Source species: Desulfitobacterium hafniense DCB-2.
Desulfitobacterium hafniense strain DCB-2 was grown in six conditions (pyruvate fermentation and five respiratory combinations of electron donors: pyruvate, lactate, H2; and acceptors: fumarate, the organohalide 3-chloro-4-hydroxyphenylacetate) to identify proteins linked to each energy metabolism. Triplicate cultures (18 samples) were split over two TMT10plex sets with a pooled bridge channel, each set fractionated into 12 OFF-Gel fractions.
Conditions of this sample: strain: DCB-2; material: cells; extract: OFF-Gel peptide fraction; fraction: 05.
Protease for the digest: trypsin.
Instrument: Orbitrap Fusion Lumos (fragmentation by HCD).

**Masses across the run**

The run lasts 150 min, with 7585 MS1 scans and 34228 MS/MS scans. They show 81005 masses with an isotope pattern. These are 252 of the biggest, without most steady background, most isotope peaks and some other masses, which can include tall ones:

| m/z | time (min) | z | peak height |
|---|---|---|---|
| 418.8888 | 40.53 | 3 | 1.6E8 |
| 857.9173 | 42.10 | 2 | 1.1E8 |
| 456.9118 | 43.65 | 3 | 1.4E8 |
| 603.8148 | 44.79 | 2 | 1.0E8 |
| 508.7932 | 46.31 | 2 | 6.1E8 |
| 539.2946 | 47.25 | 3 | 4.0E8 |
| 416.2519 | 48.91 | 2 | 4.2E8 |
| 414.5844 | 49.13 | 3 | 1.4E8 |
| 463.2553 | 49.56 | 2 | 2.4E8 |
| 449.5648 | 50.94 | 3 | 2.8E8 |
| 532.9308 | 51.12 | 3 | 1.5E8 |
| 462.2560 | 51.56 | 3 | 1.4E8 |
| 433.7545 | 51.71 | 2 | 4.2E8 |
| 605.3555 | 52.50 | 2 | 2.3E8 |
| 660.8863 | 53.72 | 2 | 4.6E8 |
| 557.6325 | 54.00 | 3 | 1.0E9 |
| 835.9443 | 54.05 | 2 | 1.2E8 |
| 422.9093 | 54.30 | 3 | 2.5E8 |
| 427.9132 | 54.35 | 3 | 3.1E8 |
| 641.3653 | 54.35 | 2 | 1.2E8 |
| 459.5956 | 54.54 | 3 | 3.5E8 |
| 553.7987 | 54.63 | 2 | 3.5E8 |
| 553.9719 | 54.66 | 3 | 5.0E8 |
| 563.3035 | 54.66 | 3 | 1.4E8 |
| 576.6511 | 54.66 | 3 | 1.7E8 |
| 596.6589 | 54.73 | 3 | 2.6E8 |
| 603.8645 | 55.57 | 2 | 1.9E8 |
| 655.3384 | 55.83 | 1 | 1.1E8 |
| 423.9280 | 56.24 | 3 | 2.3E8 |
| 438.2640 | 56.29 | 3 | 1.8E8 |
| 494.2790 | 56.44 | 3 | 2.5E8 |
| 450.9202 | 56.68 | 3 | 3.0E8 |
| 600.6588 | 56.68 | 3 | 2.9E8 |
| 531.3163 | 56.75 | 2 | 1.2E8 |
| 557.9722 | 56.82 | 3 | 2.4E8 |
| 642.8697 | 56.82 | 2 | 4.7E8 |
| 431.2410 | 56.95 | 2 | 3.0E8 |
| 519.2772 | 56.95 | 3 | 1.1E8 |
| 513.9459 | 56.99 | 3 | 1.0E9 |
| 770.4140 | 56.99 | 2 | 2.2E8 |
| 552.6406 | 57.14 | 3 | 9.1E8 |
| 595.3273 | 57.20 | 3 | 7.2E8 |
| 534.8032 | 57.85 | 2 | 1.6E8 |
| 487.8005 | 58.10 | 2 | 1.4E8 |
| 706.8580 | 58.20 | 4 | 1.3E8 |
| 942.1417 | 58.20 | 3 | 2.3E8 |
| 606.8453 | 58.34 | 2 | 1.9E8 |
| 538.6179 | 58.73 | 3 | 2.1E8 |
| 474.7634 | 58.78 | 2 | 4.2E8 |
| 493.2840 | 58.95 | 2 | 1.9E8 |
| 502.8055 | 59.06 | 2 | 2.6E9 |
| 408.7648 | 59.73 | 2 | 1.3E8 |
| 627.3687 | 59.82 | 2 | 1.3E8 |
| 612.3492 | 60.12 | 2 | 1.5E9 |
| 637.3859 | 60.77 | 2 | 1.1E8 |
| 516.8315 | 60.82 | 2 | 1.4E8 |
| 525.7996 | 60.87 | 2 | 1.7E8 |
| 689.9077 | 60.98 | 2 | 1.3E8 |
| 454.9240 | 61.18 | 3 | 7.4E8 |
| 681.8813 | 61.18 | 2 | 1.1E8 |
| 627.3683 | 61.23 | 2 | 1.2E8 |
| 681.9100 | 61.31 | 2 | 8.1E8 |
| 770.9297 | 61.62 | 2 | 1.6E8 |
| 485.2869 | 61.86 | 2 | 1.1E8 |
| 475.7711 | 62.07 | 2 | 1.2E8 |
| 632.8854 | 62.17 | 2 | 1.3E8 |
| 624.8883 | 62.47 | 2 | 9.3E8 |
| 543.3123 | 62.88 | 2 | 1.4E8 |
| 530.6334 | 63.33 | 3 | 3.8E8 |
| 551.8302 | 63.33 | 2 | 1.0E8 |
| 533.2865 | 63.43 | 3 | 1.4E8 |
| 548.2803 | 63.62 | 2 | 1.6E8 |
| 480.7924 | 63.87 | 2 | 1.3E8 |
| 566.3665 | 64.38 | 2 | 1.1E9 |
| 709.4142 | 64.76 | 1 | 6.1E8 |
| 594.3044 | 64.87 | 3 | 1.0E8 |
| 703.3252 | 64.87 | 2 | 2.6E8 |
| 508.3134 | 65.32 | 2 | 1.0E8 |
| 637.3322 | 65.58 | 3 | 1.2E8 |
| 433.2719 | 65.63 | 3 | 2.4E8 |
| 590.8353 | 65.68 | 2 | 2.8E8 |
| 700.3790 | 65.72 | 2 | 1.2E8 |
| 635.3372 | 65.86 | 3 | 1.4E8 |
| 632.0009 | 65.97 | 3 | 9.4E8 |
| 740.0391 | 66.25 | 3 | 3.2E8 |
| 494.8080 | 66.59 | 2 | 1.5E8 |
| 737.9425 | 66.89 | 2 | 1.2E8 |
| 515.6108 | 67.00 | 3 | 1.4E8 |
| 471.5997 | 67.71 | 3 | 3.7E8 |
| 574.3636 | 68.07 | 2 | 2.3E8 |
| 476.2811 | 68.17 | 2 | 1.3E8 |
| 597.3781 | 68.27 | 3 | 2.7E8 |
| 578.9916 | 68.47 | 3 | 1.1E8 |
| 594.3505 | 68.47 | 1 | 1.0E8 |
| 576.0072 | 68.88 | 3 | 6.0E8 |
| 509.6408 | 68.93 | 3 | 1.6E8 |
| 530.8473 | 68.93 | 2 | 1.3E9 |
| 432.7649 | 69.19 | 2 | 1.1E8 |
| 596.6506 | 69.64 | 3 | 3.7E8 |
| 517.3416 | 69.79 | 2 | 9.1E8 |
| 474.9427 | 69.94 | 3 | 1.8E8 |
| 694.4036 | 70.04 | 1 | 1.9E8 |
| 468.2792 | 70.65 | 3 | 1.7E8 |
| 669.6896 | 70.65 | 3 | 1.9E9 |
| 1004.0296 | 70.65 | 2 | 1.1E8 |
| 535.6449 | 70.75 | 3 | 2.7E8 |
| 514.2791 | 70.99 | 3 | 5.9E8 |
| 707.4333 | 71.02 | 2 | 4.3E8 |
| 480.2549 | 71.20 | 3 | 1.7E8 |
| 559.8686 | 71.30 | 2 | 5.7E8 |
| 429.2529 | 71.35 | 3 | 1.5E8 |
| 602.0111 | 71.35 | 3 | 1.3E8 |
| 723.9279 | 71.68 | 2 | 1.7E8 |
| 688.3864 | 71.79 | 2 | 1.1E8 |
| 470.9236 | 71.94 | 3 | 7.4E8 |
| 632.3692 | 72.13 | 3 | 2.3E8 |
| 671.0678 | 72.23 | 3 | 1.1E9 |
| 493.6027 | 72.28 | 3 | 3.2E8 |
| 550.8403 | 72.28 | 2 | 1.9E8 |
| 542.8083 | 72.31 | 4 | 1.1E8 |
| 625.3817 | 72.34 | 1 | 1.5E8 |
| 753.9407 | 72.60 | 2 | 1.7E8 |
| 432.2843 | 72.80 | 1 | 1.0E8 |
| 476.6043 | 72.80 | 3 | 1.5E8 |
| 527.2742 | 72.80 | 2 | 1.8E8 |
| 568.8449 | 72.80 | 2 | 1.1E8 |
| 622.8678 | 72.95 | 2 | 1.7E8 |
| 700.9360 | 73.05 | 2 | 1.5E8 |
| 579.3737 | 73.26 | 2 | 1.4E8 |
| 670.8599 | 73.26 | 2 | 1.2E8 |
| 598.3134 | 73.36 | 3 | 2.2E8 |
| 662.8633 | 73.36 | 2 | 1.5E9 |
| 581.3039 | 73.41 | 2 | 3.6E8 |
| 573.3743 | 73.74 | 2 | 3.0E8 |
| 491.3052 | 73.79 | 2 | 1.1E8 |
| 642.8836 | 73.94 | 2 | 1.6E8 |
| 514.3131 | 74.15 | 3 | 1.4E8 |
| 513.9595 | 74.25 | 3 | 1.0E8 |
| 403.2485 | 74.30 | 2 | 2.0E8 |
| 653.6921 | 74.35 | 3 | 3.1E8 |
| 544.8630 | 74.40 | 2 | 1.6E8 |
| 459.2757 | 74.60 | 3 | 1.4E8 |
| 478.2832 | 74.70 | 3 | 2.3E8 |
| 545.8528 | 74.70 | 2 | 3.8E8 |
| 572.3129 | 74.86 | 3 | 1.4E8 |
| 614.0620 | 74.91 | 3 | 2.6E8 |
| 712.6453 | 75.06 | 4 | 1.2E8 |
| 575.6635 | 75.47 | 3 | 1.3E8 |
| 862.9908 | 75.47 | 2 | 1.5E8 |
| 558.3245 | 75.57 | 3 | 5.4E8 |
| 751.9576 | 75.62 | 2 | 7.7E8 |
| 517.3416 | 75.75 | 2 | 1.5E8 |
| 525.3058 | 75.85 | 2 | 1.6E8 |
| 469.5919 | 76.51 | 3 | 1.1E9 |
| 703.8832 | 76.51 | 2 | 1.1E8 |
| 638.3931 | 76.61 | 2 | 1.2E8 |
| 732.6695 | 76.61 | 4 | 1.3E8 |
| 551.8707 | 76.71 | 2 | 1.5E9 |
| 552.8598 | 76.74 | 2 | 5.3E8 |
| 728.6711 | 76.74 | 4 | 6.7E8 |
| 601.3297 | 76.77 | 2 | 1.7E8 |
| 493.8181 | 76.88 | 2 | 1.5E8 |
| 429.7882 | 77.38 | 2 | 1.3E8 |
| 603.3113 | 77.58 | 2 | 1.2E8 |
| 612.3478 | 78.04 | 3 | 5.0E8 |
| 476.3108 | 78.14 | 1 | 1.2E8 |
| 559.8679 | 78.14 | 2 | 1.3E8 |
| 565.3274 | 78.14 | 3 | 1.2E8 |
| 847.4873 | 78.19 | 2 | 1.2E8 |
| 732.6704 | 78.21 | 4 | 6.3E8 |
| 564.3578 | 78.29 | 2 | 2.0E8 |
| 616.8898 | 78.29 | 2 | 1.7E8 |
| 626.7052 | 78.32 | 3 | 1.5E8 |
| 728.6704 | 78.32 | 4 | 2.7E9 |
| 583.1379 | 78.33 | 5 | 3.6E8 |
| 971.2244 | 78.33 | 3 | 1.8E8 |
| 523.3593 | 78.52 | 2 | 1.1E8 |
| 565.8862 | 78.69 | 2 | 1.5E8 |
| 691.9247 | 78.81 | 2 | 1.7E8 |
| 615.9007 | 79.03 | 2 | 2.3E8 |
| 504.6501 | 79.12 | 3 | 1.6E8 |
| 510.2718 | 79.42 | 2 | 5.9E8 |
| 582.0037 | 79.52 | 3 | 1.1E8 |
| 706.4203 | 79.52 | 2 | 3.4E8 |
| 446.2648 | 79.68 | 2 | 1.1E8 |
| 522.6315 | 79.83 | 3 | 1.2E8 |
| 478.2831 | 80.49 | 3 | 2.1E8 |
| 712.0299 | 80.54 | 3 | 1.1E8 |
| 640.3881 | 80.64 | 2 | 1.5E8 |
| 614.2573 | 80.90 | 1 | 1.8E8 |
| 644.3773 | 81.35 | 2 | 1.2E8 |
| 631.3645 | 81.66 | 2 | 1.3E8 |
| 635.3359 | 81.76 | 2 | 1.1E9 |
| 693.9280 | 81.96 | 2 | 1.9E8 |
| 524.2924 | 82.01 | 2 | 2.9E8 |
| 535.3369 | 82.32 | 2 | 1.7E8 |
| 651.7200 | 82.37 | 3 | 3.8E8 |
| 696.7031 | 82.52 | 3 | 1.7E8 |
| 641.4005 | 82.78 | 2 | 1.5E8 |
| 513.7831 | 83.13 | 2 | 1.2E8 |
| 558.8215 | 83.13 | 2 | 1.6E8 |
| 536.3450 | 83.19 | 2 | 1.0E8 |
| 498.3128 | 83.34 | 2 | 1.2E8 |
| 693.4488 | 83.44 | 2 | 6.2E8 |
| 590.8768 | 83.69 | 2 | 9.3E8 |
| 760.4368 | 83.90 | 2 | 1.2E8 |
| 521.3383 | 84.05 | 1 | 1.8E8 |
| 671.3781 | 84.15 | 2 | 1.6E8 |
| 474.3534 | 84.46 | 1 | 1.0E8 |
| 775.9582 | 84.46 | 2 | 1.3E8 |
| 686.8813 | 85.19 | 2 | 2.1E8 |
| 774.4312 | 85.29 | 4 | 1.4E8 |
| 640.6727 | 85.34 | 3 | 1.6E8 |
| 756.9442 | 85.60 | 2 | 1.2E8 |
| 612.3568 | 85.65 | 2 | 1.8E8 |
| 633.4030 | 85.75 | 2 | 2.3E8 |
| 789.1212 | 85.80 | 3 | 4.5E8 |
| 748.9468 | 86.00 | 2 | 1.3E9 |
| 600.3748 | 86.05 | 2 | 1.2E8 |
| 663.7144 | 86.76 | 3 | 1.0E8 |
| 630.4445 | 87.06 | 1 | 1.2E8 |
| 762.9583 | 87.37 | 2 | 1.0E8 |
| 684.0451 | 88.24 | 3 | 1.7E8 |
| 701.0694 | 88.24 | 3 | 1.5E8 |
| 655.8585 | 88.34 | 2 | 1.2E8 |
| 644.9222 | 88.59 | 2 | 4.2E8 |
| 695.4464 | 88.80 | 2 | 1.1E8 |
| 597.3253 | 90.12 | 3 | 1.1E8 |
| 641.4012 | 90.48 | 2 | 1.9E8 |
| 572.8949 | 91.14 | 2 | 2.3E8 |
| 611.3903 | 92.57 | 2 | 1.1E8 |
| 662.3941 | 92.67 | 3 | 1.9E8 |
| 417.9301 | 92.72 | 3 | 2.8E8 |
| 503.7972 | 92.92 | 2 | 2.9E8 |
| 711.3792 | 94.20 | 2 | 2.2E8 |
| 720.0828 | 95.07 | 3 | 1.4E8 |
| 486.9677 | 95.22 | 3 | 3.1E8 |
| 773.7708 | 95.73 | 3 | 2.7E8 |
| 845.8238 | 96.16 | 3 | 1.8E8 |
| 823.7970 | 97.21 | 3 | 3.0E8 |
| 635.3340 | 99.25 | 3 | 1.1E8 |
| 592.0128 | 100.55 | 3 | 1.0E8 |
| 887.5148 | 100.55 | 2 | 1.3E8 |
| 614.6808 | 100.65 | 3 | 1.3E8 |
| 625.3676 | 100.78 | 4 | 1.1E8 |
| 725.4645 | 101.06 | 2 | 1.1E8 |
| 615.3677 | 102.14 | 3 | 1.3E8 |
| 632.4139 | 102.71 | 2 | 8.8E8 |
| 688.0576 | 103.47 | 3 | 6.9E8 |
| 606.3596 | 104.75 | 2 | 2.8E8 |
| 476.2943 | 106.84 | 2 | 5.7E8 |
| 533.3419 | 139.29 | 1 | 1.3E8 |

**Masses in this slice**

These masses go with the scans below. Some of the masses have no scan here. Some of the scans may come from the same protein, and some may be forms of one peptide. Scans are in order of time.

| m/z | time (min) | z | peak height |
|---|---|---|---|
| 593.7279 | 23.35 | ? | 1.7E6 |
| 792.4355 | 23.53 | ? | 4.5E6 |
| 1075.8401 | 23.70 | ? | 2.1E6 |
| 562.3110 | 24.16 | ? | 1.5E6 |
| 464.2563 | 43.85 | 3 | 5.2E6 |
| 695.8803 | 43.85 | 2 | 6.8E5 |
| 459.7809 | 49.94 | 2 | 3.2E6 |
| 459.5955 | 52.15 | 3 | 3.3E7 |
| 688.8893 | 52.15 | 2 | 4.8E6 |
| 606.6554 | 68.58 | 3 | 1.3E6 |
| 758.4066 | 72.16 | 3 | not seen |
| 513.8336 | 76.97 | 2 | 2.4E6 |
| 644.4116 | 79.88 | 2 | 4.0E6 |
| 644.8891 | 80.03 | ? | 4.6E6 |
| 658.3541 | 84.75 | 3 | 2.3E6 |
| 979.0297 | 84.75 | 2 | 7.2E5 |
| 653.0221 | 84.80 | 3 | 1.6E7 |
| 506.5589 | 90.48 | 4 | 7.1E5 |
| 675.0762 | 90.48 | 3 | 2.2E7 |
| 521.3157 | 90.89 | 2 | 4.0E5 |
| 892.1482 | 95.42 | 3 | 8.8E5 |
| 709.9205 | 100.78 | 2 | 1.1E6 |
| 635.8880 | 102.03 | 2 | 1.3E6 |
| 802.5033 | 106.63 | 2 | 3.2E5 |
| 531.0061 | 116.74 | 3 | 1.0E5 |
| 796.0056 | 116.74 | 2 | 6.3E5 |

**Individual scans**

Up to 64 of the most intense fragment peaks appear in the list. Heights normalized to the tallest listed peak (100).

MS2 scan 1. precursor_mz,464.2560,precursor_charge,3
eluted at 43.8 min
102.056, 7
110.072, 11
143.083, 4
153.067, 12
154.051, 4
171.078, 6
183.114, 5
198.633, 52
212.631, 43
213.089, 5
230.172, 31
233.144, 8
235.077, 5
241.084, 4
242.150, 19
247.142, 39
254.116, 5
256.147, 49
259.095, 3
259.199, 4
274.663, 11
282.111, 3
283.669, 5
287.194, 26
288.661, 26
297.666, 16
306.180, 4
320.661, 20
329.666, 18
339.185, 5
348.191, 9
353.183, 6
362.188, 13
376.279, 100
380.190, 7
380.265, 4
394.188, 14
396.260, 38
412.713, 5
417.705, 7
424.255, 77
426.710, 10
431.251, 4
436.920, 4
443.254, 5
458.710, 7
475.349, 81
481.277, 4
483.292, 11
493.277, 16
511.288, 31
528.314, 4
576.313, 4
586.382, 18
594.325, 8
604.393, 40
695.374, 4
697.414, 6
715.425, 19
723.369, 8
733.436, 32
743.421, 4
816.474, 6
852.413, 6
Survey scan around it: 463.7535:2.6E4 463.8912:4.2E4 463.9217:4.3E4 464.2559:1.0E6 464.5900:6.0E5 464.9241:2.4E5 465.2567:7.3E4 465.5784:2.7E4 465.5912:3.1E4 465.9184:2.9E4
Annotated peaks: {"immonium E": 102.056, "immonium H": 110.072, "b2²⁺": 212.631, "whole tag": 230.172, "internal SM(ox)": 235.077, "internal EE-H2O": 241.084, "b3-H2O²⁺": 247.142, "b3²⁺": 256.147, "internal EE": 259.095, "a1": 259.199, "b1": 287.194, "b4-H2O²⁺": 320.661, "b4²⁺": 329.666, "y1": 376.279, "b5²⁺": 394.188, "a2": 396.260, "b2": 424.255, "b6²⁺": 458.710, "y2": 475.349, "a3": 483.292, "b3-H2O": 493.277, "b3": 511.288, "y3-H2O": 586.382, "b4-CH4SO": 594.325, "y3": 604.393, "y4-H2O": 715.425, "b5-CH4SO": 723.369, "y4": 733.436, "y5-CH4SO": 816.474, "b6-CH4SO": 852.413}
Peptide matches:
#1 (tmt)-GHSM(ox)EEVK(tmt) [99%]

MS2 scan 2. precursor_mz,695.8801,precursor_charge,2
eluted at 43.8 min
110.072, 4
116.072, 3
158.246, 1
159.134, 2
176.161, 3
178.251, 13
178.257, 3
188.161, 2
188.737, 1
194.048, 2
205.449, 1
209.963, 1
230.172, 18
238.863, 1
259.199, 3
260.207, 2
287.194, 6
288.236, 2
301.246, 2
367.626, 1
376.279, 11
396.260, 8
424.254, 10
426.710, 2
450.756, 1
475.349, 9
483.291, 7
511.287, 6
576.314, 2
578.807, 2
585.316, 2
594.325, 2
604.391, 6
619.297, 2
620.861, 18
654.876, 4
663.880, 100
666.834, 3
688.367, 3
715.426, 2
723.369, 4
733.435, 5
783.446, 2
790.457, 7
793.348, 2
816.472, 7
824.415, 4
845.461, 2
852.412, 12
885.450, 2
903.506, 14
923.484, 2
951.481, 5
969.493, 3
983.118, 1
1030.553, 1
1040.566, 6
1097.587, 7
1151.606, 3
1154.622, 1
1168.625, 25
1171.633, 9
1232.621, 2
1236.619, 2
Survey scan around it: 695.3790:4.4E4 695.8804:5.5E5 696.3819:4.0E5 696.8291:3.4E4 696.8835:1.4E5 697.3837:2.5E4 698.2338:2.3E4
The same neutral mass as scan 1, in a different charge state and at about the same time. The peaks in common include that scan's b1, b2, b3, y1, y2, y3 and y4.
Annotated peaks: {"immonium H": 110.072, "whole tag": 230.172, "a1": 259.199, "b1": 287.194, "y1": 376.279, "a2": 396.260, "b2": 424.254, "y2": 475.349, "a3": 483.291, "b3": 511.287, "b4-CH4SO": 594.325, "y3": 604.391, "parent-CH4SO²⁺": 663.880, "y4-H2O": 715.426, "b5-CH4SO": 723.369, "y4": 733.435, "y5-CH4SO": 816.472, "b6-CH4SO": 852.412, "y6-CH4SO": 903.506, "b7-CH4SO": 951.481, "y7-CH4SO": 1040.566}
Peptide matches:
#1 (tmt)-GHSM(ox)EEVK(tmt) [99%]

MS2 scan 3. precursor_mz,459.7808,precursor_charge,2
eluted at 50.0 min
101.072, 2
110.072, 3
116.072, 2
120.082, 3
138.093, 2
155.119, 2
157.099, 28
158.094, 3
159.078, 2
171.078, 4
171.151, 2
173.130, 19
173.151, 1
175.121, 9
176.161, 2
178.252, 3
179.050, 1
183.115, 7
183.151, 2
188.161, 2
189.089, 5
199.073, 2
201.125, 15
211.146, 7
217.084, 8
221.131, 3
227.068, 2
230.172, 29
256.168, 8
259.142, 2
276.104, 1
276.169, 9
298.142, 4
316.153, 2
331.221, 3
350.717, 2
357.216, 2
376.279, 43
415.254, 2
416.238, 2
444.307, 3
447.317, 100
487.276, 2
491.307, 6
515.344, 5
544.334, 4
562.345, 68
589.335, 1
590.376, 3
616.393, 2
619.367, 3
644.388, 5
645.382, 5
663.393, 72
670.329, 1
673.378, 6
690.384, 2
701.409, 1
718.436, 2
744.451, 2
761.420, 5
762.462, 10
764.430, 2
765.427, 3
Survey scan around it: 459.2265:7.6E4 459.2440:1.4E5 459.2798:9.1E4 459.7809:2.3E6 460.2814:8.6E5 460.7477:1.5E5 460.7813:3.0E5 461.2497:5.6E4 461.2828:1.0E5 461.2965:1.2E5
Annotated peaks: {"a2": 173.130, "b2-H2O": 183.115, "b2": 201.125, "whole tag": 230.172, "internal VVG": 256.168, "y5-H2O²⁺": 350.717, "b4": 357.216, "y1": 376.279, "y3-H2O": 544.334, "y3": 562.345, "y4": 619.367, "y5-NH3": 701.409, "y5": 718.436}
Peptide matches:
#1 TVVGEGK(tmt) [90%]

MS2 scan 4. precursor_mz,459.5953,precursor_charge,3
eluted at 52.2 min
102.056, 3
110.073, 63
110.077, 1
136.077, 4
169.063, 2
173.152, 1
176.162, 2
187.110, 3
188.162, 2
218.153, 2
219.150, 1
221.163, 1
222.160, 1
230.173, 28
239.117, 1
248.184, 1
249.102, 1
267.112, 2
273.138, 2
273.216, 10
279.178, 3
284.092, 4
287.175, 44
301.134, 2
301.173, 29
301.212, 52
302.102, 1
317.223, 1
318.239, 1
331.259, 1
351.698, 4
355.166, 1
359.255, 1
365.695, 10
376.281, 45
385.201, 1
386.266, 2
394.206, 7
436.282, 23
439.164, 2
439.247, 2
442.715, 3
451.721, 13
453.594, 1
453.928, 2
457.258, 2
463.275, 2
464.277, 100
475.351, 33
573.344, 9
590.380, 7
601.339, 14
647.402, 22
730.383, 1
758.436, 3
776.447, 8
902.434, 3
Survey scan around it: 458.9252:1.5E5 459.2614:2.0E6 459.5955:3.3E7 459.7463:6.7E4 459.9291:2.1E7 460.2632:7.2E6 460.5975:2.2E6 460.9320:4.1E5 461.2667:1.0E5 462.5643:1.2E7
Annotated peaks: {"immonium E": 102.056, "immonium H": 110.073, "immonium Y": 136.077, "whole tag": 230.173, "internal HE-CO": 239.117, "internal HE-H2O": 249.102, "internal HE": 267.112, "internal YH-CO": 273.138, "a1": 273.216, "internal EGD-H2O": 284.092, "internal YH": 301.134, "b3²⁺": 301.173, "b1": 301.212, "internal EGD": 302.102, "y1-NH3": 359.255, "b4²⁺": 365.695, "y1": 376.281, "b5-H2O²⁺": 385.201, "b5²⁺": 394.206, "a2": 436.282, "internal HEGD": 439.164, "b6-H2O²⁺": 442.715, "b6²⁺": 451.721, "parent-H2O³⁺": 453.594, "parent-H2O³⁺ 13C": 453.928, "y6²⁺": 457.258, "b2": 464.277, "y2": 475.351, "a3": 573.344, "y3": 590.380, "b3": 601.339, "y4": 647.402, "b4": 730.383, "y5-H2O": 758.436, "y5": 776.447, "b6": 902.434}
Peptide matches:
#1 (tmt)-AYHEGDVK(tmt) [99%]

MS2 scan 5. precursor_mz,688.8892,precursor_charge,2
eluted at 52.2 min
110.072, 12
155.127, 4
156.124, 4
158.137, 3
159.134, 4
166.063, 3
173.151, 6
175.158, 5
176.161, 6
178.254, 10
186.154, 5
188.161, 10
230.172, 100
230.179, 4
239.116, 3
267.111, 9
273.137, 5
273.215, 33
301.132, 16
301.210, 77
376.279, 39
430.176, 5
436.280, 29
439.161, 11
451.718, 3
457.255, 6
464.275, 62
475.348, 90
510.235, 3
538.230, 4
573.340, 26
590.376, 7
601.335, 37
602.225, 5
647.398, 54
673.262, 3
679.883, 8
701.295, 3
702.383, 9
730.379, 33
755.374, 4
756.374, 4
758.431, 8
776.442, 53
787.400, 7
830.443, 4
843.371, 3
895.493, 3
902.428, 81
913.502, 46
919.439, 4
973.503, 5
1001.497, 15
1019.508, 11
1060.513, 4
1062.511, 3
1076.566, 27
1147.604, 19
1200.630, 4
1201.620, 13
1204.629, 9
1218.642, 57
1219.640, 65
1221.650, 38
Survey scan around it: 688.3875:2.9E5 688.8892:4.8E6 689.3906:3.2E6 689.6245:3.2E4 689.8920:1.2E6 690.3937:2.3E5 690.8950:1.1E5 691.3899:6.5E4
The same neutral mass as scan 4, in a different charge state and at about the same time. Shared peaks include scan 4's b6, b6²⁺, y1, y2, y3, y4, y5 and y6²⁺.
Annotated peaks: {"immonium H": 110.072, "whole tag": 230.172, "internal HE-CO": 239.116, "internal HE": 267.111, "internal YH-CO": 273.137, "a1": 273.215, "internal YH": 301.132, "b1": 301.210, "y1": 376.279, "internal YHE": 430.176, "a2": 436.280, "internal HEGD": 439.161, "b6²⁺": 451.718, "y6²⁺": 457.255, "b2": 464.275, "y2": 475.348, "a3": 573.340, "y3": 590.376, "b3": 601.335, "y4": 647.398, "parent-H2O²⁺": 679.883, "a4": 702.383, "b4": 730.379, "y5-H2O": 758.431, "y5": 776.442, "b5": 787.400, "y6-H2O": 895.493, "b6": 902.428, "y6": 913.502, "a7": 973.503, "b7": 1001.497, "y7": 1076.566}
Peptide matches:
#1 (tmt)-AYHEGDVK(tmt) [99%]

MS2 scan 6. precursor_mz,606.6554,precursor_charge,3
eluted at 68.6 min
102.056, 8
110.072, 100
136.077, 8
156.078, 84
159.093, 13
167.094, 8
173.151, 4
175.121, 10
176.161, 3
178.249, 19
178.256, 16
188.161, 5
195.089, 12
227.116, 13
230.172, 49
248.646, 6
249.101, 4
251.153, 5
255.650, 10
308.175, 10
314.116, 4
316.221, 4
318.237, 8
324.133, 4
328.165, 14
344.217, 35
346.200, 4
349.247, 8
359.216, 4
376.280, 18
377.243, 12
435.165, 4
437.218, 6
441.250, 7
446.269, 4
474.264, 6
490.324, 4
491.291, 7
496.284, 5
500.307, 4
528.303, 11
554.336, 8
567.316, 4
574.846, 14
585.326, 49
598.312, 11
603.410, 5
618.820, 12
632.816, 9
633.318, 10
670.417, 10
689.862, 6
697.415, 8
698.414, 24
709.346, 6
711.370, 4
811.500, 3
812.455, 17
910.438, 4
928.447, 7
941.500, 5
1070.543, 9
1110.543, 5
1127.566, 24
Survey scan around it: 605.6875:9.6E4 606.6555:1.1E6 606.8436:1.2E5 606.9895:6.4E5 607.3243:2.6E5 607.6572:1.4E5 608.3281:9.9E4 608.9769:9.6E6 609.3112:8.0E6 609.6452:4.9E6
Annotated peaks: {"immonium E": 102.056, "immonium H": 110.072, "y1": 156.078, "internal GH-CO": 167.094, "internal GH": 195.089, "y2": 227.116, "whole tag": 230.172, "internal HL": 251.153, "internal GHL": 308.175, "a1": 316.221, "internal EGH": 324.133, "y3": 328.165, "b1": 344.217, "y6²⁺": 346.200, "internal EGHL": 437.218, "y4": 441.250, "a3": 500.307, "b3": 528.303, "y5": 554.336, "b4-H2O": 567.316, "b4": 585.326, "b10²⁺": 632.816, "b10²⁺ 13C": 633.318, "a5": 670.417, "b5": 698.414, "b6": 812.455, "b7": 941.500, "b8": 1070.543, "b9-NH3": 1110.543, "b9": 1127.566}
Peptide matches:
#1 (tmt)-NPSGLNEEGHLITAH [99%]

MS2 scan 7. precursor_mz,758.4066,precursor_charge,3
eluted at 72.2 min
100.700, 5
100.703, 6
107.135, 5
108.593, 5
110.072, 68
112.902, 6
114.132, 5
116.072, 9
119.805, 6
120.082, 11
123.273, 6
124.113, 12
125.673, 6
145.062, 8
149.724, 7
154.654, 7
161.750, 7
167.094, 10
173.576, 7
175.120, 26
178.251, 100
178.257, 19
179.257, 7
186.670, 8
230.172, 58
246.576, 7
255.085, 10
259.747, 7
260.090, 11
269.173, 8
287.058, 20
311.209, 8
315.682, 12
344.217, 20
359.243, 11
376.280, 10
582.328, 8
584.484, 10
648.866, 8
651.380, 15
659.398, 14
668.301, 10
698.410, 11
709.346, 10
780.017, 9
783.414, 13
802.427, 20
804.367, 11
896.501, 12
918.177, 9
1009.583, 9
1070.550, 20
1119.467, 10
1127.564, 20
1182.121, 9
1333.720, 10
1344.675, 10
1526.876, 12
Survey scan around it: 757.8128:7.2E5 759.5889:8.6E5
Compared with scan 6, this peptide measures about 455.25 Da heavier. Shared peaks include that scan's b1, b5, b8 and b9. Moved by the same mass: scan 6's y3 to 783.414 (y7 here), y4 to 896.501 (y8 here), y5 to 1009.583 (y9 here).
Annotated peaks: {"immonium H": 110.072, "y1": 175.120, "whole tag": 230.172, "b1": 344.217, "y3": 359.243, "b5": 698.410, "y7": 783.414, "y8": 896.501, "y9": 1009.583, "b8": 1070.550, "b9": 1127.564}
Peptide matches:
#1 (tmt)-NPSGLNEEGHLITAHDLAR [99%]

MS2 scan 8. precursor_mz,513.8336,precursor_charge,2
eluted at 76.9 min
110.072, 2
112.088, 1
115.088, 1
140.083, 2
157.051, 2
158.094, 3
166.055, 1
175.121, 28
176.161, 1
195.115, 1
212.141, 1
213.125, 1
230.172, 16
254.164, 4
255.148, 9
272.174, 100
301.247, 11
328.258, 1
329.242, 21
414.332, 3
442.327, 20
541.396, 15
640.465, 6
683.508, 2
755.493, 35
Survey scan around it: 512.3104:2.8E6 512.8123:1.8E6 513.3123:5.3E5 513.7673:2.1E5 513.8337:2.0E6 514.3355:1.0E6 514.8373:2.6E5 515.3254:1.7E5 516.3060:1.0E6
Annotated peaks: {"immonium R-NH3": 112.088, "y1-NH3": 158.094, "y1": 175.121, "whole tag": 230.172, "y2-H2O": 254.164, "y2-NH3": 255.148, "y2": 272.174, "a1": 301.247, "b1": 329.242, "a2": 414.332, "b2": 442.327, "b3": 541.396, "b4": 640.465, "b5": 755.493}
Peptide matches:
#1 (tmt)-VIVVDPR [98%]

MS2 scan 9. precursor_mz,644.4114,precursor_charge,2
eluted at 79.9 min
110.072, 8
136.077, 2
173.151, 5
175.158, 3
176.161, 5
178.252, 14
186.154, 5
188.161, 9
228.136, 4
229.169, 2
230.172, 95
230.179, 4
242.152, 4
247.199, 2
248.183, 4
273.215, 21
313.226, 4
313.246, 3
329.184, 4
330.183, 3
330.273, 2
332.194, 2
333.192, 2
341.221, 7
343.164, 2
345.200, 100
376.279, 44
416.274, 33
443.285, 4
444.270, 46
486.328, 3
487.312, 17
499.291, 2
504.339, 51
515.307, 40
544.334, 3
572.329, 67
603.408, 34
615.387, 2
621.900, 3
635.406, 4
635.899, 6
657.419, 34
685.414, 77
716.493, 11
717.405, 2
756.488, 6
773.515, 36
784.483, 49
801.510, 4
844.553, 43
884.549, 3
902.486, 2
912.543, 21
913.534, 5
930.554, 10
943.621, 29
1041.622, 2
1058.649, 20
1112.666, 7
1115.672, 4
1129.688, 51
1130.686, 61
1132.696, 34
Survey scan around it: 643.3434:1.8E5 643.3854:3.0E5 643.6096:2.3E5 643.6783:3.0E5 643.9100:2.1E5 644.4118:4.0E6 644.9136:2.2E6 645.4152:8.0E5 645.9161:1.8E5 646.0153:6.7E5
Annotated peaks: {"internal VQ": 228.136, "whole tag": 230.172, "internal AGL": 242.152, "internal LVQ": 341.221, "b1": 345.200, "y1": 376.279, "a2": 416.274, "b2": 444.270, "y2-H2O": 486.328, "a3": 487.312, "y2": 504.339, "b3": 515.307, "a4": 544.334, "b4": 572.329, "y3": 603.408, "parent-H2O²⁺": 635.406, "parent-NH3²⁺": 635.899, "a5": 657.419, "b5": 685.414, "y4": 716.493, "y5-NH3": 756.488, "y5": 773.515, "b6": 784.483, "y6": 844.553, "a7": 884.549, "b7": 912.543, "y7": 943.621}
Peptide matches:
#1 (tmt)-DVAGLVQK(tmt) [99%]

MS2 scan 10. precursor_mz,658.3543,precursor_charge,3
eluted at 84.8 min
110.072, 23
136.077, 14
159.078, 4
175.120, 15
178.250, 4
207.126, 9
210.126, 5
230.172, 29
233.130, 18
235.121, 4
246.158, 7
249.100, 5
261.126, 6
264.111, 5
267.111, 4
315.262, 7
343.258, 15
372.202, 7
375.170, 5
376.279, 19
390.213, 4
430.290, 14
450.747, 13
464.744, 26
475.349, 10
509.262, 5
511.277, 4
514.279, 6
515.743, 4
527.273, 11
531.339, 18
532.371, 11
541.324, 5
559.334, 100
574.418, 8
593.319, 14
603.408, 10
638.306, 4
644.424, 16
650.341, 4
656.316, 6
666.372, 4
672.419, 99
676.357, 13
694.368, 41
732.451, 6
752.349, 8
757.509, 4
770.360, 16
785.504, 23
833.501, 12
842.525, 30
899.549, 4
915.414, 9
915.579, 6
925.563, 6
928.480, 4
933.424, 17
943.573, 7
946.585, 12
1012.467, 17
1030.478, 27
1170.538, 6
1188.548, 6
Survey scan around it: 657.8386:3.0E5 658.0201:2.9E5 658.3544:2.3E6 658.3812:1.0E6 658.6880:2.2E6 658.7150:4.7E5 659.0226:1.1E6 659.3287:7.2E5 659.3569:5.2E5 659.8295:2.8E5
Annotated peaks: {"immonium H": 110.072, "immonium Y": 136.077, "internal GT": 159.078, "y1": 175.120, "whole tag": 230.172, "internal PY-CO": 233.130, "y2": 246.158, "internal PY": 261.126, "a1": 315.262, "b1": 343.258, "internal PYN": 375.170, "b2": 430.290, "y4-H2O": 509.262, "y8²⁺": 515.743, "y4": 527.273, "a3": 531.339, "b3-H2O": 541.324, "b3": 559.334, "y5-H2O": 638.306, "a4": 644.424, "y5": 656.316, "b4": 672.419, "y6-H2O": 752.349, "a5": 757.509, "y6": 770.360, "b5": 785.504, "b6": 842.525, "y7-H2O": 915.414, "a7": 915.579, "b7-H2O": 925.563, "y7": 933.424, "b7": 943.573, "y8-H2O": 1012.467, "y8": 1030.478, "y10-H2O": 1170.538, "y10": 1188.548}
Peptide matches:
#1 (tmt)-LSELIGTPYNEH(ox)QAR [35%]

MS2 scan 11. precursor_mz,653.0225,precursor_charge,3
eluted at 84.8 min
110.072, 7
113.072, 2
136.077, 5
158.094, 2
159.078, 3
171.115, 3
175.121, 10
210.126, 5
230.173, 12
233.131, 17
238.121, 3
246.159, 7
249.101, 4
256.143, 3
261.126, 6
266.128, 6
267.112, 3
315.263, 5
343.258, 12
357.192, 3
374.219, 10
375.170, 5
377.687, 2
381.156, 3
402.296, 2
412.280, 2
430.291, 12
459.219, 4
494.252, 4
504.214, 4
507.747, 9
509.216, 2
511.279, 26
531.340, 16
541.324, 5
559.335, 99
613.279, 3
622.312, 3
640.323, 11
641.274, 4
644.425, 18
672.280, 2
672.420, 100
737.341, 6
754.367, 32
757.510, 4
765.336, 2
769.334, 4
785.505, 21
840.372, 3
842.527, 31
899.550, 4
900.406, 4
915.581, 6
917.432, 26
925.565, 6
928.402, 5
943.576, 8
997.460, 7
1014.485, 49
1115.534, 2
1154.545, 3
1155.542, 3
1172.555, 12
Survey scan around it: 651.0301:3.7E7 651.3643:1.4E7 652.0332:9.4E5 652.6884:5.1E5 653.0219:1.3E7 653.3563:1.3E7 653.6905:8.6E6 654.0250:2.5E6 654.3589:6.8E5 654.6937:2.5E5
Annotated peaks: {"immonium H": 110.072, "immonium Y": 136.077, "y1-NH3": 158.094, "internal GT": 159.078, "internal IG": 171.115, "y1": 175.121, "whole tag": 230.173, "internal PY-CO": 233.131, "y2": 246.159, "internal EH-H2O": 249.101, "y4²⁺": 256.143, "internal PY": 261.126, "internal HQ": 266.128, "internal EH": 267.112, "a1": 315.263, "b1": 343.258, "y3-NH3": 357.192, "y3": 374.219, "internal PYN": 375.170, "y6²⁺": 377.687, "internal NEH": 381.156, "a2": 402.296, "b2-H2O": 412.280, "b2": 430.291, "y7²⁺": 459.219, "y4-NH3": 494.252, "internal PYNE": 504.214, "y8²⁺": 507.747, "internal NEHQ": 509.216, "y4": 511.279, "a3": 531.340, "b3-H2O": 541.324, "b3": 559.335, "y5-H2O": 622.312, "y5": 640.323, "internal PYNEH": 641.274, "a4": 644.425, "b4": 672.420, "y6-NH3": 737.341, "y6": 754.367, "a5": 757.510, "internal PYNEHQ": 769.334, "b5": 785.505, "b6": 842.527, "y7-NH3": 900.406, "a7": 915.581, "y7": 917.432, "b7-H2O": 925.565, "b7": 943.576, "y8-NH3": 997.460, "y8": 1014.485, "y9": 1115.534, "y10-H2O": 1154.545, "y10-H2O 13C": 1155.542, "y10": 1172.555}
Peptide matches:
#1 (tmt)-LSELIGTPYNEHQAR [99%]

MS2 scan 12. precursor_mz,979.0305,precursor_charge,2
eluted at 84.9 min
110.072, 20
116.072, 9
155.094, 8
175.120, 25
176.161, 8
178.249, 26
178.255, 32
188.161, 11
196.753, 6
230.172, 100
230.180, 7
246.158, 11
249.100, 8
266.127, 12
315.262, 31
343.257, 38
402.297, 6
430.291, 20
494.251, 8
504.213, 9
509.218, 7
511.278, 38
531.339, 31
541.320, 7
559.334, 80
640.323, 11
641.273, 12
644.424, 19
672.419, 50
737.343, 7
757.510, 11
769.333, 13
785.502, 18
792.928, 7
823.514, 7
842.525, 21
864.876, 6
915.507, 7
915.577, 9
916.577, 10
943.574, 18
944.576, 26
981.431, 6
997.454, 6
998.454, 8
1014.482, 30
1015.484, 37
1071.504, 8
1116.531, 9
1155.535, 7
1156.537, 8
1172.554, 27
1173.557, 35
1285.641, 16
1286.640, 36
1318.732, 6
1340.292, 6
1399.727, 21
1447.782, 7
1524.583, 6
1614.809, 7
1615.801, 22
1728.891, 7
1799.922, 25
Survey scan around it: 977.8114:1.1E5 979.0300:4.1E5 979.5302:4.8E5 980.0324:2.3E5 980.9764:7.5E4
The same neutral mass as scan 11, at another charge and at about the same time. Shared peaks include scan 11's b6, b7, y1, y2, y4, y5, y8 and y10.
Annotated peaks: {"immonium H": 110.072, "y1": 175.120, "whole tag": 230.172, "y2": 246.158, "internal HQ": 266.127, "a1": 315.262, "b1": 343.257, "a2": 402.297, "b2": 430.291, "y4-NH3": 494.251, "internal PYNE": 504.213, "internal NEHQ": 509.218, "y4": 511.278, "a3": 531.339, "b3-H2O": 541.320, "b3": 559.334, "y5": 640.323, "internal PYNEH": 641.273, "a4": 644.424, "b4": 672.419, "y6-NH3": 737.343, "a5": 757.510, "internal PYNEHQ": 769.333, "b5": 785.502, "b6": 842.525, "a7": 915.577, "a7 13C": 916.577, "b7": 943.574, "y8-NH3": 997.454, "y8": 1014.482, "y8 13C": 1015.484, "y10-NH3": 1155.535, "y10-NH3 13C": 1156.537, "y10": 1172.554, "y10 13C": 1173.557, "y11": 1285.641, "y14": 1614.809}
Peptide matches:
#1 (tmt)-LSELIGTPYNEHQAR [99%]

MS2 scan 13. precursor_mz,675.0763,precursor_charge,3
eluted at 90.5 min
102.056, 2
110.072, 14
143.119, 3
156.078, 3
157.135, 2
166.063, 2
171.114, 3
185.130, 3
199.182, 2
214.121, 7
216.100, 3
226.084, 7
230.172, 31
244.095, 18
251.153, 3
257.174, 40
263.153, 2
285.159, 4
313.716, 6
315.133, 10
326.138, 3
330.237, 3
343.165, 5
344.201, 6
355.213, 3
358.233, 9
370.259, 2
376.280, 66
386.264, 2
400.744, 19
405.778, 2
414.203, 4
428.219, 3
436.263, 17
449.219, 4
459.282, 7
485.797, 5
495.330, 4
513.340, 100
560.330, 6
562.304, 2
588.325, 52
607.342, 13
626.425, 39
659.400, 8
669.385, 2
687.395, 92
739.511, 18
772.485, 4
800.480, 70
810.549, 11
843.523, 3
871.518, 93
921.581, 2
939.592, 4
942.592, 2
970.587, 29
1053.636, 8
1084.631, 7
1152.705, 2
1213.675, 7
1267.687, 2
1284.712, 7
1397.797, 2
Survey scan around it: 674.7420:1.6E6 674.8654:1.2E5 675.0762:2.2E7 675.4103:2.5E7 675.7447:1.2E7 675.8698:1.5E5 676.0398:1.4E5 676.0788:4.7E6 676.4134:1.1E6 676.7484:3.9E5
Annotated peaks: {"immonium E": 102.056, "immonium H": 110.072, "internal AV-CO": 143.119, "internal LA-CO": 157.135, "internal AV": 171.114, "internal LA": 185.130, "internal VN": 214.121, "internal NE-CO": 216.100, "internal NE-H2O": 226.084, "whole tag": 230.172, "internal NE": 244.095, "internal IH": 251.153, "y2²⁺": 257.174, "internal AVN": 285.159, "y3²⁺": 313.716, "internal NEA": 315.133, "a1": 330.237, "internal VNE": 343.165, "b1": 358.233, "y4²⁺": 370.259, "y1": 376.280, "y5²⁺": 405.778, "internal AVNE": 414.203, "internal NEAL": 428.219, "b2": 459.282, "y2-H2O": 495.330, "y2": 513.340, "a3": 560.330, "b3": 588.325, "y3": 626.425, "a4": 659.400, "b4-H2O": 669.385, "b4": 687.395, "y4": 739.511, "a5": 772.485, "b5": 800.480, "y5": 810.549, "a6": 843.523, "b6": 871.518, "y6-H2O": 921.581, "y6": 939.592, "a7": 942.592, "b7": 970.587, "y7": 1053.636, "b8": 1084.631, "y8": 1152.705, "b9": 1213.675, "b10-NH3": 1267.687, "b10": 1284.712, "b11": 1397.797}
Peptide matches:
#1 (tmt)-QTEVLAVNEALIHK(tmt) [99%]

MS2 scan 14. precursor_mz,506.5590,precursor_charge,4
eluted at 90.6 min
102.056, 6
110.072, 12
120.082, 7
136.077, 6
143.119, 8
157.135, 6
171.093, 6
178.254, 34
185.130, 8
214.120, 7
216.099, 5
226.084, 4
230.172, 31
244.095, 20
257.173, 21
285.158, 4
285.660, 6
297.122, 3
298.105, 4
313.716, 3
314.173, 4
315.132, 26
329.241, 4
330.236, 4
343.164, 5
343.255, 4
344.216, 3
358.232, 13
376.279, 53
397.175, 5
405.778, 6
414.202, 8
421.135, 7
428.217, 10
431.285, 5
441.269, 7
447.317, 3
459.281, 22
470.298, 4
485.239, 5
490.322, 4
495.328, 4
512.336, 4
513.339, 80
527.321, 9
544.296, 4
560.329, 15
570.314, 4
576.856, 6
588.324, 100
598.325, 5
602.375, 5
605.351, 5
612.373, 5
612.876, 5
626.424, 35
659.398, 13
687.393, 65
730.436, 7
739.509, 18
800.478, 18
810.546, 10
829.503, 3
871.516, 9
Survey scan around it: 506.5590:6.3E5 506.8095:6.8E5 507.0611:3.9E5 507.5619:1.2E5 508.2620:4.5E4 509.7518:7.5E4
The same neutral mass as scan 13, in a different charge state and at about the same time. The peaks in common include scan 13's y1, y2, y2²⁺, y3, y3²⁺, y4, y5 and y5²⁺.
Annotated peaks: {"immonium E": 102.056, "immonium H": 110.072, "internal LA-CO": 157.135, "internal LA": 185.130, "internal VN": 214.120, "internal NE-CO": 216.099, "internal NE-H2O": 226.084, "whole tag": 230.172, "internal NE": 244.095, "y2²⁺": 257.173, "internal AVN": 285.158, "internal NEA-H2O": 297.122, "y3²⁺": 313.716, "internal EAL": 314.173, "internal NEA": 315.132, "a1": 330.236, "internal VNE": 343.164, "b1": 358.232, "y1": 376.279, "y5²⁺": 405.778, "internal AVNE": 414.202, "internal NEAL": 428.217, "a2": 431.285, "b2-H2O": 441.269, "b2": 459.281, "y6²⁺": 470.298, "y2-H2O": 495.328, "y2": 513.339, "y7²⁺": 527.321, "a3": 560.329, "b3-H2O": 570.314, "y8²⁺": 576.856, "b3": 588.324, "y9²⁺": 612.373, "y9²⁺ 13C": 612.876, "y3": 626.424, "a4": 659.398, "b4": 687.393, "y4": 739.509, "b5": 800.478, "y5": 810.546, "b6": 871.516}
Peptide matches:
#1 (tmt)-QTEVLAVNEALIHK(tmt) [99%]

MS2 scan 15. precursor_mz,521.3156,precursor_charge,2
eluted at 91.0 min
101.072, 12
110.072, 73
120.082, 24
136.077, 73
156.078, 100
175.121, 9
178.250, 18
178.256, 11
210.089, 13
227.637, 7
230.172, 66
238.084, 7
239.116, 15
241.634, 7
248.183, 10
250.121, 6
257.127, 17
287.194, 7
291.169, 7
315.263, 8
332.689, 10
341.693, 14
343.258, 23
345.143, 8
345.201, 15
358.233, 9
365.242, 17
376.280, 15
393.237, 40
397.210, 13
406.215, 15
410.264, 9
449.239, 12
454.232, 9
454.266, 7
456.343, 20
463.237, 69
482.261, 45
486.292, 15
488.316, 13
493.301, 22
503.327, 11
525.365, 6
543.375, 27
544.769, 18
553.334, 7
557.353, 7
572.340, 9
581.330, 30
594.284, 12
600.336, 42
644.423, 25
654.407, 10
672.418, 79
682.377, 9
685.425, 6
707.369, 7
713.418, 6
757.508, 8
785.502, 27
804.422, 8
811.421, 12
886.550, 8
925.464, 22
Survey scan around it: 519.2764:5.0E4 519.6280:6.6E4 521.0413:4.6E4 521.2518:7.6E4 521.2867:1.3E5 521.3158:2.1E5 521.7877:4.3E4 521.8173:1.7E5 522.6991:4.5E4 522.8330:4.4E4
Annotated peaks: {"immonium H": 110.072, "y1": 156.078, "whole tag": 230.172, "y2-H2O": 239.116, "y2": 257.127, "a1": 315.263, "b1": 343.258, "b2": 456.343, "b3-H2O": 525.365, "b3": 543.375, "a4": 644.423, "b4-H2O": 654.407, "b4": 672.418, "a5": 757.508, "b5": 785.502, "b6": 886.550}
Peptide matches:
#1 (tmt)-LLSELTH [99%]

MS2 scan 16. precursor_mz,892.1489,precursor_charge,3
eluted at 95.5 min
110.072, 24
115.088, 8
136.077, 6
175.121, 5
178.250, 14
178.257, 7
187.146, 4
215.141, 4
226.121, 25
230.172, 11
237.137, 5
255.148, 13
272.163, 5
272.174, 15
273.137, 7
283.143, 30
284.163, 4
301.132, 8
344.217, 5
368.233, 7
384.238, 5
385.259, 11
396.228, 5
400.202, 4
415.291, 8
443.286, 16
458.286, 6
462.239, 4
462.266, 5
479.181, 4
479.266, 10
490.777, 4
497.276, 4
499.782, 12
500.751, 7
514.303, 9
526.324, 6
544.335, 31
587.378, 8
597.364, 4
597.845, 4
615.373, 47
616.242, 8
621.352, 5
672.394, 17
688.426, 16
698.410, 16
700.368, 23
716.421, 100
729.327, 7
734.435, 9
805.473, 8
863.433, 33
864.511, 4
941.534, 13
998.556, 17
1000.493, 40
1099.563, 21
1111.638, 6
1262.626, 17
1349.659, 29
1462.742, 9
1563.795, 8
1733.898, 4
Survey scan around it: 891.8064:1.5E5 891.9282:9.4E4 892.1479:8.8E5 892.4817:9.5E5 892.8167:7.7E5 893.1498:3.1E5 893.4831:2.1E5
Annotated peaks: {"immonium H": 110.072, "immonium Y": 136.077, "y1": 175.121, "internal LT-CO": 187.146, "internal LT": 215.141, "internal PQ": 226.121, "whole tag": 230.172, "internal VH": 237.137, "y2-NH3": 255.148, "internal VTA": 272.163, "y2": 272.174, "internal HY-CO": 273.137, "internal PQG": 283.143, "internal HY": 301.132, "b2": 344.217, "y3-NH3": 368.233, "y3": 385.259, "internal PQGL": 396.228, "internal YVH": 400.202, "a3": 415.291, "b3": 443.286, "internal YGEE": 479.181, "y4-NH3": 497.276, "y8²⁺": 500.751, "y4": 514.303, "b4-H2O": 526.324, "b4": 544.335, "a5": 587.378, "b5-H2O": 597.364, "b5": 615.373, "a6": 688.426, "b6-H2O": 698.410, "y6": 700.368, "b6": 716.421, "y7": 863.433, "b8": 941.534, "b9": 998.556, "y8": 1000.493, "y9": 1099.563, "b10": 1111.638, "y10": 1262.626, "y11": 1349.659, "y12": 1462.742, "y13": 1563.795, "y15": 1733.898}
Peptide matches:
#1 (tmt)-GGVTATPQGLTLSYVHYGEELPR [99%]

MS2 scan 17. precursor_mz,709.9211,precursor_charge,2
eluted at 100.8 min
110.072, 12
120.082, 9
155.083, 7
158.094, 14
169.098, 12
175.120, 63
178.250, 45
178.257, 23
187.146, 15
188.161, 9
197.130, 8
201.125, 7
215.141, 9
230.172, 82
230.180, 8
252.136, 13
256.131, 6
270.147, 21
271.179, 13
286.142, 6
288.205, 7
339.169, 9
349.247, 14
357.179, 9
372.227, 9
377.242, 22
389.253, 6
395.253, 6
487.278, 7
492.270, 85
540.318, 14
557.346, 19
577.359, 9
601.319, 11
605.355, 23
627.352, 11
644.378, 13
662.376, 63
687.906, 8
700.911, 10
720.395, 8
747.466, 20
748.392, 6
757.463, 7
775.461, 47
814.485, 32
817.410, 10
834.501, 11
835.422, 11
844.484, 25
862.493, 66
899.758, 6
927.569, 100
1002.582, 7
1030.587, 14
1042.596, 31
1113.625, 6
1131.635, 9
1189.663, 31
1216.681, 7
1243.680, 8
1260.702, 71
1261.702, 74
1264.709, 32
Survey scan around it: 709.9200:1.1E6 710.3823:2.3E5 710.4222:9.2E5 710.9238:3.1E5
Annotated peaks: {"immonium F": 120.082, "y1-NH3": 158.094, "internal PA": 169.098, "y1": 175.120, "internal TI-CO": 187.146, "internal TI-H2O": 197.130, "internal IS": 201.125, "internal TI": 215.141, "whole tag": 230.172, "internal PAT-H2O": 252.136, "internal SPA": 256.131, "internal PAT": 270.147, "y2-NH3": 271.179, "internal DLG": 286.142, "y2": 288.205, "a1": 349.247, "internal SPAT": 357.179, "y3-NH3": 372.227, "b1": 377.242, "y3": 389.253, "b2": 492.270, "y5-NH3": 540.318, "y5": 557.346, "a3": 577.359, "b3": 605.355, "y6-NH3": 627.352, "y6": 644.378, "b4": 662.376, "parent-H2O²⁺": 700.911, "a5": 747.466, "y7": 757.463, "b5": 775.461, "y8": 814.485, "a6": 834.501, "b6-H2O": 844.484, "b6": 862.493, "y9": 927.569, "b8": 1030.587, "y10": 1042.596, "b9-H2O": 1113.625, "b9": 1131.635}
Peptide matches:
#1 (tmt)-FDLGISPATIR [99%]

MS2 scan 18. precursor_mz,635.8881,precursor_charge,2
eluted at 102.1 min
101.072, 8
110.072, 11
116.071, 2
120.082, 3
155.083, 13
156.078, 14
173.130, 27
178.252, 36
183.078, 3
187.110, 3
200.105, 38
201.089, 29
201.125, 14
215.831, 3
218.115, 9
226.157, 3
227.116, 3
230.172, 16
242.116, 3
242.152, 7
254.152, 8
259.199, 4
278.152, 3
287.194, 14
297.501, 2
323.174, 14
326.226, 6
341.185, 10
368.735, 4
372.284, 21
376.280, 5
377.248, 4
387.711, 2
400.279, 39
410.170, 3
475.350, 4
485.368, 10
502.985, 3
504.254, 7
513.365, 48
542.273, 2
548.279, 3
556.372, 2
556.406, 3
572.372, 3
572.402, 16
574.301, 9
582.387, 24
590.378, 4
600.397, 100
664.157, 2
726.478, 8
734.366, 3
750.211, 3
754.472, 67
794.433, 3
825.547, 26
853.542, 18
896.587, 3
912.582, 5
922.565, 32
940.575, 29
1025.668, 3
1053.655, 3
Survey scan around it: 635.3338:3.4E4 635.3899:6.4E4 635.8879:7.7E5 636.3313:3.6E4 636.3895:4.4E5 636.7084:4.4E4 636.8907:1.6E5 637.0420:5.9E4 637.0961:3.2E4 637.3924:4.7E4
Annotated peaks: {"immonium Q": 101.072, "internal PG": 155.083, "internal LS-CO": 173.130, "internal VS": 187.110, "y2-H2O": 200.105, "y2-NH3": 201.089, "internal LS": 201.125, "y2": 218.115, "whole tag": 230.172, "internal SPG": 242.116, "internal LQ": 242.152, "internal PGV": 254.152, "a1": 259.199, "b1": 287.194, "internal SPGV": 341.185, "a2": 372.284, "b2": 400.279, "a3": 485.368, "b3": 513.365, "a4": 572.402, "b4-H2O": 582.387, "b4": 600.397, "a6": 726.478, "b6": 754.472, "a7": 825.547, "b7": 853.542, "a8": 912.582, "b8-H2O": 922.565, "b8": 940.575, "a9": 1025.668, "b9": 1053.655}
Peptide matches:
#1 (tmt)-GILSPGVSLQA [99%]

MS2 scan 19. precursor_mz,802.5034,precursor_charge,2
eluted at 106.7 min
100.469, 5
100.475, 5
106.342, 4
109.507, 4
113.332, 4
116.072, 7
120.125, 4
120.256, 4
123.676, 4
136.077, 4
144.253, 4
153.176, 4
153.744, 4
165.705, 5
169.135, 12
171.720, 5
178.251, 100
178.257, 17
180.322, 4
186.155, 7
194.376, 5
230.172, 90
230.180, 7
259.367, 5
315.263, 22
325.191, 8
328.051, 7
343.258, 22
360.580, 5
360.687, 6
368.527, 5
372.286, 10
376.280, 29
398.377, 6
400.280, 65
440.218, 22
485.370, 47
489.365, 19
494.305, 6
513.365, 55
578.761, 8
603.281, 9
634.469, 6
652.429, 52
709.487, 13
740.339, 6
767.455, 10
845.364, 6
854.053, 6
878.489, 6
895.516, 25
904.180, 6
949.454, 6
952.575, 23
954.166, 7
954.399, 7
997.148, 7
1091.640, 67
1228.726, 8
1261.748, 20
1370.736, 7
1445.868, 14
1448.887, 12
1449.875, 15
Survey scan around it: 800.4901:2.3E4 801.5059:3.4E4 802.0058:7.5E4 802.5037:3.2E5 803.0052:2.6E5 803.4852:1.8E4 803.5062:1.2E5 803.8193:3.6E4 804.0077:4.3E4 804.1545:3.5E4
Annotated peaks: {"immonium Y": 136.077, "whole tag": 230.172, "a1": 315.263, "internal PVQ": 325.191, "b1": 343.258, "a2": 372.286, "y1": 376.280, "b2": 400.280, "internal PVQD": 440.218, "a3": 485.370, "y2": 489.365, "b3": 513.365, "internal PVQDY": 603.281, "y3": 652.429, "b5": 709.487, "y4": 767.455, "y5-NH3": 878.489, "y5": 895.516, "b7": 952.575, "y7": 1091.640, "b9": 1228.726, "y9": 1261.748}
Peptide matches:
#1 (tmt)-LGLPVQDYLK(tmt) [99%]

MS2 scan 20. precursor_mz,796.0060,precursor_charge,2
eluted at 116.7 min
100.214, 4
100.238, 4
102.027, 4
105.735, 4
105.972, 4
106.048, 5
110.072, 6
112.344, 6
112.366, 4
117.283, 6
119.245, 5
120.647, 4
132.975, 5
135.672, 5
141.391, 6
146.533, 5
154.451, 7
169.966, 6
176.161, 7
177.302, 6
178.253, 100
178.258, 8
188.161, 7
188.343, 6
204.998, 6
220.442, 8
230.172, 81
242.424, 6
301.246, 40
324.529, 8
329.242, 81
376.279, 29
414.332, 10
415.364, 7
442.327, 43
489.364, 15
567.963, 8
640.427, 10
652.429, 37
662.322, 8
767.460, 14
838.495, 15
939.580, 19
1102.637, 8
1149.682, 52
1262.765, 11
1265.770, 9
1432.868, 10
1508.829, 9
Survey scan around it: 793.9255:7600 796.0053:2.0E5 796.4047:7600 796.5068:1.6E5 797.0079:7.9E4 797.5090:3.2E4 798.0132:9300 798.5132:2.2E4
Annotated peaks: {"whole tag": 230.172, "a1": 301.246, "b1": 329.242, "y1": 376.279, "a2": 414.332, "b2": 442.327, "y2": 489.364, "b4": 640.427, "y3": 652.429, "y4": 767.460, "y5": 838.495, "b7": 939.580, "b8": 1102.637, "y8": 1149.682, "y9": 1262.765}
Peptide matches:
#1 (tmt)-VLPTLADYLK(tmt) [99%]

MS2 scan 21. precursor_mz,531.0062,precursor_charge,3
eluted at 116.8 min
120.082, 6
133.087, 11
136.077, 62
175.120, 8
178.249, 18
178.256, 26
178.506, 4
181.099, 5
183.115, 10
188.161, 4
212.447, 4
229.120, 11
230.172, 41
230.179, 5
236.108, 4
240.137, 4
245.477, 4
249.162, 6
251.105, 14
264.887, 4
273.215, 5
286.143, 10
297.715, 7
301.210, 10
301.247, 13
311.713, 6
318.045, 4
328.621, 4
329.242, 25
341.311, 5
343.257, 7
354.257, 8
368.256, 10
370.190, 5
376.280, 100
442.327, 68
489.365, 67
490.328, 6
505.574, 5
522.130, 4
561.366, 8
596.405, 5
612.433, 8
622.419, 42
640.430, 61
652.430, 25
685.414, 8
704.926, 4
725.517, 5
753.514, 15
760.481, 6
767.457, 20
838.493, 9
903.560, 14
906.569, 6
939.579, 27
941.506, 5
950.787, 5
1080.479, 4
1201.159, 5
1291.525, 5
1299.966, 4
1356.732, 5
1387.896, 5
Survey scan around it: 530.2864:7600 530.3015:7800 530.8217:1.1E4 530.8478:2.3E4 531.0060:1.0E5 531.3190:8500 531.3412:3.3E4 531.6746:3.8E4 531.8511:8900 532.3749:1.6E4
Same neutral mass as scan 20, in a different charge state and at about the same time. The peaks in common include scan 20's b2, b4, b7, y1, y2, y3, y4 and y5.
Annotated peaks: {"immonium Y": 136.077, "whole tag": 230.172, "a1": 301.247, "b1": 329.242, "y1": 376.280, "b2": 442.327, "y2": 489.365, "a4": 612.433, "b4-H2O": 622.419, "b4": 640.430, "y3": 652.430, "a5": 725.517, "b5": 753.514, "y4": 767.457, "y5": 838.493, "b7": 939.579}
Peptide matches:
#1 (tmt)-VLPTLADYLK(tmt) [99%]

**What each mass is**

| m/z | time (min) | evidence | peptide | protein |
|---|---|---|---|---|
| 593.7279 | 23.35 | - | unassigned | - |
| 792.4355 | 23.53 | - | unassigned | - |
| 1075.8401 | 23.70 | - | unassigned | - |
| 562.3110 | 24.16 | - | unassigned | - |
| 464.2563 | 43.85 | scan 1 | (tmt)-GHSM(ox)EEVK(tmt) | hrcA |
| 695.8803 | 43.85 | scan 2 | (tmt)-GHSM(ox)EEVK(tmt) | hrcA |
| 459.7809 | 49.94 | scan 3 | TVVGEGK(tmt) | Cobalt transport protein (B8FP29) |
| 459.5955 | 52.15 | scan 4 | (tmt)-AYHEGDVK(tmt) | Methyl-accepting chemotaxis sensory transducer (B8FVN3) |
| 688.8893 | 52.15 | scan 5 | (tmt)-AYHEGDVK(tmt) | Methyl-accepting chemotaxis sensory transducer (B8FVN3) |
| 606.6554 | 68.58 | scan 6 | (tmt)-NPSGLNEEGHLITAH | Serine-type D-Ala-D-Ala carboxypeptidase (B8FWF9) |
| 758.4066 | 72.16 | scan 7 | (tmt)-NPSGLNEEGHLITAHDLAR | Serine-type D-Ala-D-Ala carboxypeptidase (B8FWF9) |
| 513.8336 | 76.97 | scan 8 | (tmt)-VIVVDPR | Formate dehydrogenase, alpha subunit (B8FUK6) |
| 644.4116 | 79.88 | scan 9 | (tmt)-DVAGLVQK(tmt) | Methyl-accepting chemotaxis sensory transducer (B8FVN3) |
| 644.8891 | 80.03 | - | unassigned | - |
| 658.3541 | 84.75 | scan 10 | (tmt)-LSELIGTPYNEH(ox)QAR (only a guess) | Formate dehydrogenase, alpha subunit (B8FUK6), if the peptide is right |
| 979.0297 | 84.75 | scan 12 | (tmt)-LSELIGTPYNEHQAR | Formate dehydrogenase, alpha subunit (B8FUK6) |
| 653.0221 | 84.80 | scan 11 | (tmt)-LSELIGTPYNEHQAR | Formate dehydrogenase, alpha subunit (B8FUK6) |
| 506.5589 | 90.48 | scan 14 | (tmt)-QTEVLAVNEALIHK(tmt) | Methyl-accepting chemotaxis sensory transducer (B8FVN3) |
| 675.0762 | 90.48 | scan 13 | (tmt)-QTEVLAVNEALIHK(tmt) | Methyl-accepting chemotaxis sensory transducer (B8FVN3) |
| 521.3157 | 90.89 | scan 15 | (tmt)-LLSELTH | hrcA |
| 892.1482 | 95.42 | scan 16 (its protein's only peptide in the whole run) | (tmt)-GGVTATPQGLTLSYVHYGEELPR | truA (rests on one peptide) |
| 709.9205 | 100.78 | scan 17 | (tmt)-FDLGISPATIR | hrcA |
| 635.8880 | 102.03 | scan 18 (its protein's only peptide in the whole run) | (tmt)-GILSPGVSLQA | D-lactate dehydrogenase (cytochrome) (B8FVY5) (rests on one peptide) |
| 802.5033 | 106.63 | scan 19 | (tmt)-LGLPVQDYLK(tmt) | Cobalt transport protein (B8FP29) |
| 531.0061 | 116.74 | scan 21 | (tmt)-VLPTLADYLK(tmt) | Formate dehydrogenase, alpha subunit (B8FUK6) |
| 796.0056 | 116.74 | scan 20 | (tmt)-VLPTLADYLK(tmt) | Formate dehydrogenase, alpha subunit (B8FUK6) |

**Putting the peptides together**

- Scans 1, 2, 15 and 17: 3 peptides of Heat-inducible transcription repressor HrcA (hrcA, B8FUN6). These scans cover residues 34-44, 114-120 and 188-195 of its 345 residues.
- Scans 3 and 19: 2 peptides of Cobalt transport protein (Dhaf_1502, B8FP29). These scans cover residues 146-155 and 181-187 of its 261 residues.
- Scans 4, 5, 9, 13 and 14: 3 peptides of Methyl-accepting chemotaxis sensory transducer (Dhaf_4430, B8FVN3). These scans cover residues 117-130, 387-394 and 601-608 of its 641 residues.
- Scans 6 and 7: 2 peptides of Serine-type D-Ala-D-Ala carboxypeptidase (Dhaf_2745, B8FWF9). These scans cover residues 161-179 of its 423 residues.
- Scans 8, 11, 12, 20 and 21: 3 peptides of Formate dehydrogenase, alpha subunit (Dhaf_4271, B8FUK6). These scans cover residues 175-189, 249-255 and 688-697 of its 1016 residues. Scan 10 may belong here too.